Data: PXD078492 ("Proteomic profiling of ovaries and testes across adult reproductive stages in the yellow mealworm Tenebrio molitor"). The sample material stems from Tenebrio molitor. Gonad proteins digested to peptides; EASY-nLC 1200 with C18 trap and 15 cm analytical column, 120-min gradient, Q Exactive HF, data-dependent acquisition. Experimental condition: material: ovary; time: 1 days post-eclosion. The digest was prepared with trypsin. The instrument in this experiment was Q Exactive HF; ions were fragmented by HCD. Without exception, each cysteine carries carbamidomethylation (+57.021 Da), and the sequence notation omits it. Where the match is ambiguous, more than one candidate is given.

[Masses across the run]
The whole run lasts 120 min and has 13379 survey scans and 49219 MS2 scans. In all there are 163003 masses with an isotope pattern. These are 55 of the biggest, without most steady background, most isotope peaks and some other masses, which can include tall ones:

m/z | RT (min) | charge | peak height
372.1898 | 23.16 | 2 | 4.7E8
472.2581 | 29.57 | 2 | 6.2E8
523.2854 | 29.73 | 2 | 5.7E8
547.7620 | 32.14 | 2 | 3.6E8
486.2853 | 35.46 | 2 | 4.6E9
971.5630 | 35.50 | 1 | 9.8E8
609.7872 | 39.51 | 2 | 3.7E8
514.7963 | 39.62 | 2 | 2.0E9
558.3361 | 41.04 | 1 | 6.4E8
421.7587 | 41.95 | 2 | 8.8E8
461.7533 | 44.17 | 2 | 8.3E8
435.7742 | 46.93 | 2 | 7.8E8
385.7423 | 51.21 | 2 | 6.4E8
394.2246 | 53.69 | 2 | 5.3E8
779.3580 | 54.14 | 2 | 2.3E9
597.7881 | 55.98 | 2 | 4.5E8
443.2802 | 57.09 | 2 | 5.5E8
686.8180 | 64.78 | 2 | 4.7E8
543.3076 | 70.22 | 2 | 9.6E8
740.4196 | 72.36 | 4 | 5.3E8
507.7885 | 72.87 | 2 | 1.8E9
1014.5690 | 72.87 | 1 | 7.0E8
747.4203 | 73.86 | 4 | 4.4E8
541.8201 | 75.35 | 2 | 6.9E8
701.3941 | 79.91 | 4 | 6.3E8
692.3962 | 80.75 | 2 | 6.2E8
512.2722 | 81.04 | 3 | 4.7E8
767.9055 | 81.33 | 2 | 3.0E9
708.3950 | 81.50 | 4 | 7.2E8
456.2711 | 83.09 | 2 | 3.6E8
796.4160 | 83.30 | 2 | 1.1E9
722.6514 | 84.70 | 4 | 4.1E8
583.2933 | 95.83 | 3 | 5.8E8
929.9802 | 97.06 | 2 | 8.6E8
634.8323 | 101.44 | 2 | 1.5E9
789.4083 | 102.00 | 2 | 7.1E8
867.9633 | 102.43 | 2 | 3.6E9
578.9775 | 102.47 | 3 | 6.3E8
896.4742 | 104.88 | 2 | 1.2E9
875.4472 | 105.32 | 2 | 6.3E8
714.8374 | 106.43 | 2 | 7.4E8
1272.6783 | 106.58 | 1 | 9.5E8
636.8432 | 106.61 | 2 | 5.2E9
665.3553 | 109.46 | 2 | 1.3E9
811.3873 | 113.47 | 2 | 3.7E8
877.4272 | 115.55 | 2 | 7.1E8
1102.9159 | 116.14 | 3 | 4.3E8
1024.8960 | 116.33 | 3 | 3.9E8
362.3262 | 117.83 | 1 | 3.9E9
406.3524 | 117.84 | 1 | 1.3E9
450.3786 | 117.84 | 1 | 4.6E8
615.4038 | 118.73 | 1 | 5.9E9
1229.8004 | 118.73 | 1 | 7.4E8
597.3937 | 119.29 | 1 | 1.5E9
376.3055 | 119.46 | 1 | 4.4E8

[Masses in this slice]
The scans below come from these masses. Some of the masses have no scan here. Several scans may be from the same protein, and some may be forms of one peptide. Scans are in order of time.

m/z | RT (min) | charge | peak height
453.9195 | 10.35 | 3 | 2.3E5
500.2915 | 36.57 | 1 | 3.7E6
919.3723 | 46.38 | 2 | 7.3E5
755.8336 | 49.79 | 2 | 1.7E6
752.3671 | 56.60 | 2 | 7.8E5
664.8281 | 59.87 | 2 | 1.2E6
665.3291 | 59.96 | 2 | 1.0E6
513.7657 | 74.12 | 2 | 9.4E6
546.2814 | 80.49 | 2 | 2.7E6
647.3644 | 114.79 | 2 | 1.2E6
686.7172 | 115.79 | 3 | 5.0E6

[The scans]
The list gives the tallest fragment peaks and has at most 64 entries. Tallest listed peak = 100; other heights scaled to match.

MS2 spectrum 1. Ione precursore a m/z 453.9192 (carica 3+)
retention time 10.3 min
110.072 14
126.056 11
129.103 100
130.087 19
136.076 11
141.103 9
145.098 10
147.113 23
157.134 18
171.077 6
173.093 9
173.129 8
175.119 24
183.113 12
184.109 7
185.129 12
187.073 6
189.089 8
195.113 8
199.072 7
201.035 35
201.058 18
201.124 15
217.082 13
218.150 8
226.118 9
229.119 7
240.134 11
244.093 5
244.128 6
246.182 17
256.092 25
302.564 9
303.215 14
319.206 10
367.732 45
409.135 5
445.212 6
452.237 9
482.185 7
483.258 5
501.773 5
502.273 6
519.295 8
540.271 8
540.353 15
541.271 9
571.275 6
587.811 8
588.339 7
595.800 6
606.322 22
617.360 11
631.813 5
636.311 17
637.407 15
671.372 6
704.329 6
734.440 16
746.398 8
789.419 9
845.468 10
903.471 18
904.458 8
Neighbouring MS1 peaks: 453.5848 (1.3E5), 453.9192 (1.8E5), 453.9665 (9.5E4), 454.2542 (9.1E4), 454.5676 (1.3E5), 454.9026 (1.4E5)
Assignment: IAATVNTQEQKR isolated at M+1
Posterior probability: 90%
Source protein: mitogen-activated protein kinase kinase (GEV33_005386, A0A8J6HNC8)
Fragment annotation: 175.119 = y1, 903.471 = y7, 157.134 = a2, 303.215 = y2, 185.129 = b2, 789.419 = y6, 452.237 = y7^2, 587.811 = y10^2, 502.273 = y8^2 13C, 671.372 = b7, 501.773 = y8^2

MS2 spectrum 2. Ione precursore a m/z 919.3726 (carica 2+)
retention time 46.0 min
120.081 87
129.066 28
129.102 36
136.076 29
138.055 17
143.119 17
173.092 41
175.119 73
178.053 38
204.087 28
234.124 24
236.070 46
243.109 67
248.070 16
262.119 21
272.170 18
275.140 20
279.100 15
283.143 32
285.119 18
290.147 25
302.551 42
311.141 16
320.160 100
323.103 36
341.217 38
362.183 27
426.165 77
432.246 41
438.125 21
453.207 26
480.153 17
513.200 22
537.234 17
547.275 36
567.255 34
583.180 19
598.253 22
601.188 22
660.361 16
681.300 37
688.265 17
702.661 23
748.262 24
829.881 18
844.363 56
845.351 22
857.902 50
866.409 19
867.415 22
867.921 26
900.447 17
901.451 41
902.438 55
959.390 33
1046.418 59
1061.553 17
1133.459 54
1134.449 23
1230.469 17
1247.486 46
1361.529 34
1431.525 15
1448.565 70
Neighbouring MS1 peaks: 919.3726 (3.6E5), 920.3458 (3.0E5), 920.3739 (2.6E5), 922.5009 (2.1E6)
Assignment: GANFSNNSSDYNNYDR
Posterior probability: 99%
Source protein: RRM domain-containing protein (GEV33_012342, A0A8J6H988)
Fragment annotation: 120.081 = imm(F), 175.119 = y1, 1448.565 = y12, 243.109 = b3, 1046.418 = y8, 844.363 = y6, 1133.459 = y9, 1247.486 = y10, 681.300 = y5, 1361.529 = y11, 567.255 = y4, 959.390 = y7, 136.076 = imm(Y), 129.066 = b2, 453.207 = y3, 290.147 = y2, 1230.469 = y10-NH3, 688.265 = b7-NH3, 1431.525 = y12-NH3

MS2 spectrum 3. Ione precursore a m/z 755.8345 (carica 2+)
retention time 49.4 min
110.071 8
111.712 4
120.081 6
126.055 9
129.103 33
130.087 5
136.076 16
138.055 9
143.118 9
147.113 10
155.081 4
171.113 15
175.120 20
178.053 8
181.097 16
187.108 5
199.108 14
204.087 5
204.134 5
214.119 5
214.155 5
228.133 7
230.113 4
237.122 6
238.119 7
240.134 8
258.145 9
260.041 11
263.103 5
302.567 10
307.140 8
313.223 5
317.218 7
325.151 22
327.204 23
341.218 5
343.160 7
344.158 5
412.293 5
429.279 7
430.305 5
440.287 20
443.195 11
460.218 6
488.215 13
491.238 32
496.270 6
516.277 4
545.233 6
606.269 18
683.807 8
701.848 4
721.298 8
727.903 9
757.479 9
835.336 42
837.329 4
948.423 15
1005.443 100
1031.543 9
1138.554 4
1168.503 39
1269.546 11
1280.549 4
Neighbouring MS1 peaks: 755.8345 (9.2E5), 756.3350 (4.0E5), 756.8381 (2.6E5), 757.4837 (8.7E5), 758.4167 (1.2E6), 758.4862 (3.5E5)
Assignment: SGPTYGINDDGCVR
Posterior probability: 99%
Source protein: RRM domain-containing protein (GEV33_012342, A0A8J6H988)
Fragment annotation: 1005.443 = y9, 835.336 = y7, 1168.503 = y10, 491.238 = y4, 325.151 = b4-H2O, 175.120 = y1, 606.269 = y5, 181.097 = internal PT-H2O, 136.076 = imm(Y), 948.423 = y8, 171.113 = internal GI, 199.108 = internal PT, 488.215 = b5-H2O, 1269.546 = y11, 143.118 = internal GI-CO, 721.298 = y6, 683.807 = y12^2, 228.133 = internal IN, 343.160 = b4, 545.233 = b6-H2O, 214.119 = a3, 155.081 = internal GP

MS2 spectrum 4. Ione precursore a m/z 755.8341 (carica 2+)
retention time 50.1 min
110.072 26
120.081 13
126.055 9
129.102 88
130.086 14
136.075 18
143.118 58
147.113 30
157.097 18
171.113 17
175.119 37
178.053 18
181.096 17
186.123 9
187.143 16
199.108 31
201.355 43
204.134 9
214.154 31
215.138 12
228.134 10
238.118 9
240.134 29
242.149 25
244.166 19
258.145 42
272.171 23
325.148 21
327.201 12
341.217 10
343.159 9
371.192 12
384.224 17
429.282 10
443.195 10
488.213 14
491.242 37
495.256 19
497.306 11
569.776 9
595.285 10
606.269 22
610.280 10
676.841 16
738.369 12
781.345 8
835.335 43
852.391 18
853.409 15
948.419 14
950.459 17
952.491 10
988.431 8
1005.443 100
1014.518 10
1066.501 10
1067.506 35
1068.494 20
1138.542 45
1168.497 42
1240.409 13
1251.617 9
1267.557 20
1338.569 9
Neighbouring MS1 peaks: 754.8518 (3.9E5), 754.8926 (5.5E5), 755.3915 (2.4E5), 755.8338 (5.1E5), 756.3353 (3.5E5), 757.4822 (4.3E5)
The same precursor as scan 3. Recurring here: scan 3's b4, y1, y4, y5, y7, y8, y9 and y10.
Assignment: SGPTYGINDDGCVR
Posterior probability: 99%
Source protein: RRM domain-containing protein (GEV33_012342, A0A8J6H988)
Fragment annotation: 1005.443 = y9, 835.335 = y7, 1168.497 = y10, 175.119 = y1, 491.242 = y4, 606.269 = y5, 325.148 = b4-H2O, 136.075 = imm(Y), 488.213 = b5-H2O, 948.419 = y8, 343.159 = b4, 988.431 = y9-NH3

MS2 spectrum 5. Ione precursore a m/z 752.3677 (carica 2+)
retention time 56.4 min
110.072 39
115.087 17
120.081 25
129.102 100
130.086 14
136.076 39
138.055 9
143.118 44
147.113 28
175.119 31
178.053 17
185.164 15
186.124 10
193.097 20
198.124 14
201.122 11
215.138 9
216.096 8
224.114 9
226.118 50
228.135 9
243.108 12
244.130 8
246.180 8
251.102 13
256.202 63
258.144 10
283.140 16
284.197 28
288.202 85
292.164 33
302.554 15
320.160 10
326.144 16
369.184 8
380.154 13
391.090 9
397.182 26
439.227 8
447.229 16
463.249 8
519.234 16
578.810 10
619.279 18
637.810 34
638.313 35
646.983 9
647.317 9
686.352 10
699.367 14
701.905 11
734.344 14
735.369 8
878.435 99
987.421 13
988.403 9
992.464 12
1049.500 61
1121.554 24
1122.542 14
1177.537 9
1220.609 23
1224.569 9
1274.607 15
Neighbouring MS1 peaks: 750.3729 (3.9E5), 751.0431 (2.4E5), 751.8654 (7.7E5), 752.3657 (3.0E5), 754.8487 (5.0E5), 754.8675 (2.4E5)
Assignment: IDPQGNPSQYDIR isolated at M+1
Posterior probability: 99%
Source protein: mitogen-activated protein kinase kinase (GEV33_005386, A0A8J6HNC8)
Fragment annotation: 878.435 = y7, 288.202 = y2, 1049.500 = y9, 136.076 = imm(Y), 638.313 = y11^2 13C, 637.810 = y11^2, 175.119 = y1, 397.182 = internal PQGN, 283.140 = internal PQG, 1274.607 = y11, 201.122 = a2

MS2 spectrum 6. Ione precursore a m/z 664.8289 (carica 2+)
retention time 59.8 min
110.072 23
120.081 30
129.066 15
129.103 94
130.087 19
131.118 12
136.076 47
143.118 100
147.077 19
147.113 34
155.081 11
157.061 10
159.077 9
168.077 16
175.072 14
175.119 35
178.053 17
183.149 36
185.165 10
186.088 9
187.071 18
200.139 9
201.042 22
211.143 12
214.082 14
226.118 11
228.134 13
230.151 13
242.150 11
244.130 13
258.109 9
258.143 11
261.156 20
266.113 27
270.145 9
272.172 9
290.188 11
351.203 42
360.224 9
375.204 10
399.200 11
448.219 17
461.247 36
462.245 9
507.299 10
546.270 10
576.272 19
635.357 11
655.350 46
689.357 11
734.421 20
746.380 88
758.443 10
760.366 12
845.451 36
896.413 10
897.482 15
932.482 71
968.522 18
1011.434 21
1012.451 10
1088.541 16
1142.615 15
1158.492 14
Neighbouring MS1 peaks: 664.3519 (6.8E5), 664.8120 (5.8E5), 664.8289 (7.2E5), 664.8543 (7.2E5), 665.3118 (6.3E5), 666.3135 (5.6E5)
Assignment: SSGEAYVQFVNK
Posterior probability: 99%
Source protein: RRM domain-containing protein (GEV33_012342, A0A8J6H988)
Fragment annotation: 129.103 = y1-H2O, 136.076 = imm(Y), 147.113 = y1, 120.081 = imm(F), 261.156 = y2, 734.421 = y6, 130.087 = y1-NH3, 147.077 = a2, 968.522 = y8, 897.482 = y7, 175.072 = b2, 214.082 = b3-H2O, 244.130 = y2-NH3, 635.357 = y5, 507.299 = y4, 157.061 = b2-H2O, 375.204 = internal VQF, 258.109 = internal GEA, 360.224 = y3
Likely co-fragmented peptide: QGPISVGIDASQR (2+, m/z 664.35): 175.119 = y1, 186.088 = b2, 461.247 = y4, 576.272 = y5, 689.357 = y6, 746.380 = y7, 845.451 = y8, 932.482 = y9, 1142.615 = y11

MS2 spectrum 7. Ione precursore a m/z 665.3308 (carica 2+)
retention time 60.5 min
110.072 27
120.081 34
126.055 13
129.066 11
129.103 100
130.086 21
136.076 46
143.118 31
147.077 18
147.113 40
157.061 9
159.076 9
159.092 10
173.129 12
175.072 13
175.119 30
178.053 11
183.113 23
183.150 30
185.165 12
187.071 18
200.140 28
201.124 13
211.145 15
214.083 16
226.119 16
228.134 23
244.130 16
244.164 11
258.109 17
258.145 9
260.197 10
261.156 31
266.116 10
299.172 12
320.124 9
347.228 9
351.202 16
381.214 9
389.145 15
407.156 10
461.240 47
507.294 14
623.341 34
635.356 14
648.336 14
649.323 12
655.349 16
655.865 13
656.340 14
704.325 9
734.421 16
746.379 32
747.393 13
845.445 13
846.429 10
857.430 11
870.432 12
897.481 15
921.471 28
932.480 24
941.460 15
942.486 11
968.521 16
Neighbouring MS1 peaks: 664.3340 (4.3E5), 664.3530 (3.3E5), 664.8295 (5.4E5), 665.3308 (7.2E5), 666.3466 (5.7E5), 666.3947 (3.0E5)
Assignment: SSGEAYVQFVNK isolated at M+1
Posterior probability: 99%
Source protein: RRM domain-containing protein (GEV33_012342, A0A8J6H988)
Fragment annotation: 129.103 = y1-H2O, 136.076 = imm(Y), 147.113 = y1, 120.081 = imm(F), 261.156 = y2, 130.086 = y1-NH3, 147.077 = a2, 258.109 = internal GEA, 734.421 = y6, 968.521 = y8, 244.130 = y2-NH3, 214.083 = b3-H2O, 897.481 = y7, 507.294 = y4, 635.356 = y5, 175.072 = b2, 157.061 = b2-H2O

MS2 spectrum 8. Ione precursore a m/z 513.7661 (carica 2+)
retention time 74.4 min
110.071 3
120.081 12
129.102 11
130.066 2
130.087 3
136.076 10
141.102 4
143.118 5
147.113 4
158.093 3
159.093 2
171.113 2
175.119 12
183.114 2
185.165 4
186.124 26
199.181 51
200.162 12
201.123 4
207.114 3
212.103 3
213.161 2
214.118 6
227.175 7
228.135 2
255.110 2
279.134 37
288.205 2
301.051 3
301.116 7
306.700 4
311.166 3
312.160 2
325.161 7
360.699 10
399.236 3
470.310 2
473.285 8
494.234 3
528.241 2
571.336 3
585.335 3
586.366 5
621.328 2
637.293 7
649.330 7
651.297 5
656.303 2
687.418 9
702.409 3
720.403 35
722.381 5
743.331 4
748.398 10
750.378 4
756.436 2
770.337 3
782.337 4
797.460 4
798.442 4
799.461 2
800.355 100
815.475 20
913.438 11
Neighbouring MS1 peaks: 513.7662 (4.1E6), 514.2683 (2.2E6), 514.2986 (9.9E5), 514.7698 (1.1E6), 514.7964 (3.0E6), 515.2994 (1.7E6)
Assignment: LLYSCSGVK
Posterior probability: 30%
Source protein: Fatty acyl-CoA reductase (GEV33_009174, A0A8J6HG85), if the peptide is right
Fragment annotation: 800.355 = y7, 199.181 = a2, 129.102 = y1-H2O, 913.438 = y8, 136.076 = imm(Y), 637.293 = b5, 227.175 = b2, 147.113 = y1, 782.337 = y7-H2O, 130.087 = y1-NH3

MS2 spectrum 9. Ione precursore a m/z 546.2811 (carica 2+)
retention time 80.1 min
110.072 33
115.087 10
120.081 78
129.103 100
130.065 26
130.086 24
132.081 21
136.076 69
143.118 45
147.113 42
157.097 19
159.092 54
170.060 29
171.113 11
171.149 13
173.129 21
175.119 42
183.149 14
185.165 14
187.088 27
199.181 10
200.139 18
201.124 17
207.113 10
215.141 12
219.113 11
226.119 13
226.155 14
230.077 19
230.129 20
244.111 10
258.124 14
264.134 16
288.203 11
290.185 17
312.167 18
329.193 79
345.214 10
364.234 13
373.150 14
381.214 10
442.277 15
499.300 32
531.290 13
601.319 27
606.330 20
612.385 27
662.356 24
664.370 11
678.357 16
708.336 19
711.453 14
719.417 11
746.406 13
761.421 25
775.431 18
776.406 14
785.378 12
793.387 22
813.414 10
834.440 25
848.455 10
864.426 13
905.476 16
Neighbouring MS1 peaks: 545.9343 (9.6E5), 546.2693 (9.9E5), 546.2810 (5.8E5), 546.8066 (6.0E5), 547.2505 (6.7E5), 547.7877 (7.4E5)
Assignment: WGSPFEQLK
Posterior probability: 99%
Source protein: mitogen-activated protein kinase kinase (GEV33_005386, A0A8J6HNC8)
Fragment annotation: 129.103 = y1-H2O, 120.081 = imm(F), 159.092 = imm(W), 147.113 = y1, 761.421 = y6, 130.086 = y1-NH3, 905.476 = y8, 664.370 = y5, 848.455 = y7, 244.111 = b2, 381.214 = y6^2

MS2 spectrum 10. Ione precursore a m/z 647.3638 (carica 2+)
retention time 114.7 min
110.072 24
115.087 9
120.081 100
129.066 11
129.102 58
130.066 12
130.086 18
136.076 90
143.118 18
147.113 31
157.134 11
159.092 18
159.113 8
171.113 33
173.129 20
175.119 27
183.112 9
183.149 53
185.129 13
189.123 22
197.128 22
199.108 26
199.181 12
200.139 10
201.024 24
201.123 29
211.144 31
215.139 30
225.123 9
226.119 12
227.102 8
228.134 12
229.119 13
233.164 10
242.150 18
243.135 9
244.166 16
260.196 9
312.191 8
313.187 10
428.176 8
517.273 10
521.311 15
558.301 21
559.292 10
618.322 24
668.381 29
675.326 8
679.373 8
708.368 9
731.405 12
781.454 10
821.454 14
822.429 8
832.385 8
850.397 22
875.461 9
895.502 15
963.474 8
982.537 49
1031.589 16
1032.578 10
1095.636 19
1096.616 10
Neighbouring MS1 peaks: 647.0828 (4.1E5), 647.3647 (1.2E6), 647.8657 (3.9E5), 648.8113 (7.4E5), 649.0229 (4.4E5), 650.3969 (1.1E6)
Assignment: TPISNIFGGFLK
Posterior probability: 99%
Source protein: Fatty acyl-CoA reductase (GEV33_009174, A0A8J6HG85)
Fragment annotation: 120.081 = imm(F), 129.102 = y1-H2O, 982.537 = y9, 171.113 = a2, 147.113 = y1, 668.381 = y6, 199.108 = b2, 1095.636 = y10, 130.086 = y1-NH3, 895.502 = y8, 521.311 = y5, 781.454 = y7, 260.196 = y2, 312.191 = b3

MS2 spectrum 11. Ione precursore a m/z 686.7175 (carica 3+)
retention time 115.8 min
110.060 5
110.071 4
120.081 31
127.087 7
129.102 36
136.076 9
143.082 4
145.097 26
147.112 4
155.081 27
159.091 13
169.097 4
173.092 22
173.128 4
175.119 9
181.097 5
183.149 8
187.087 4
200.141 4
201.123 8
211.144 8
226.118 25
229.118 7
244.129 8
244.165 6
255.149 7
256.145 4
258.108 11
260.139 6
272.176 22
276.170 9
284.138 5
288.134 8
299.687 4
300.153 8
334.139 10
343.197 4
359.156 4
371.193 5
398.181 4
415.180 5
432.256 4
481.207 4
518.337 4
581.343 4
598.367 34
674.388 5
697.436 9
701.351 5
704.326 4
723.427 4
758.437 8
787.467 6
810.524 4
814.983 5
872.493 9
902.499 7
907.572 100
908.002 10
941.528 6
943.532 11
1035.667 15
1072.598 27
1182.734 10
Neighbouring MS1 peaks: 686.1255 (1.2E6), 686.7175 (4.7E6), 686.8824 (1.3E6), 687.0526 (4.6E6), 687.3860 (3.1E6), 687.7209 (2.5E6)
Assignment: ATAADIADFFKPIVPINVR
Posterior probability: 99%
Source protein: RRM domain-containing protein (GEV33_012342, A0A8J6H988)
Fragment annotation: 907.572 = y8, 598.367 = y5, 120.081 = imm(F), 155.081 = b2-H2O, 145.097 = a2, 226.118 = b3-H2O, 173.092 = b2, 1035.667 = y9, 943.532 = y17^2, 258.108 = internal AAD, 1182.734 = y10, 334.139 = internal ADF, 276.170 = internal FK, 175.119 = y1, 697.436 = y6, 872.493 = y15^2, 201.123 = internal DI-CO, 183.149 = internal PI-CO, 211.144 = internal PI, 300.153 = internal ADI, 758.437 = y13^2, 244.129 = b3, 229.118 = internal DI, 814.983 = y14^2, 415.180 = internal DIAD, 371.193 = internal AADI, 810.524 = y7, 581.343 = y5-NH3, 299.687 = y5^2, 518.337 = y9^2, 359.156 = internal TAAD, 143.082 = internal AA, 481.207 = internal ADFF

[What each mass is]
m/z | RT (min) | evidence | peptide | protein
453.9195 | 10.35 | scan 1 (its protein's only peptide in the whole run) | IAATVNTQEQKR isolated at M+1 | mitogen-activated protein kinase kinase (A0A8J6HNC8) (rests on one peptide)
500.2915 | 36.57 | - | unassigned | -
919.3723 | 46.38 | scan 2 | GANFSNNSSDYNNYDR | RRM domain-containing protein (A0A8J6H988)
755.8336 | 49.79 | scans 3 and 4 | SGPTYGINDDGCVR | RRM domain-containing protein (A0A8J6H988)
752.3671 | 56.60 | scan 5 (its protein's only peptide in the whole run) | IDPQGNPSQYDIR isolated at M+1 | mitogen-activated protein kinase kinase (A0A8J6HNC8) (rests on one peptide)
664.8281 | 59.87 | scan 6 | SSGEAYVQFVNK | RRM domain-containing protein (A0A8J6H988)
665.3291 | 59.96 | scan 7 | SSGEAYVQFVNK isolated at M+1 | RRM domain-containing protein (A0A8J6H988)
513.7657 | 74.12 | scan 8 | LLYSCSGVK (only a guess) | Fatty acyl-CoA reductase (A0A8J6HG85), if the peptide is right
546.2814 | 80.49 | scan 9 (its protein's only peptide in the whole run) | WGSPFEQLK | mitogen-activated protein kinase kinase (A0A8J6HNC8) (rests on one peptide)
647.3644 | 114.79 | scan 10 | TPISNIFGGFLK | Fatty acyl-CoA reductase (A0A8J6HG85)
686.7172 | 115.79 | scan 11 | ATAADIADFFKPIVPINVR | RRM domain-containing protein (A0A8J6H988)

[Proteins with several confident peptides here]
- Scans 1, 5 and 9: 3 peptides of mitogen-activated protein kinase kinase (GEV33_005386, A0A8J6HNC8). These scans cover residues 618-629, 759-771 and 794-802 of its 872 residues.
- Scans 2, 3, 4, 6, 7 and 11: 4 peptides of RRM domain-containing protein (GEV33_012342, A0A8J6H988). These scans cover residues 100-113, 150-161, 237-252 and 306-324 of its 387 residues.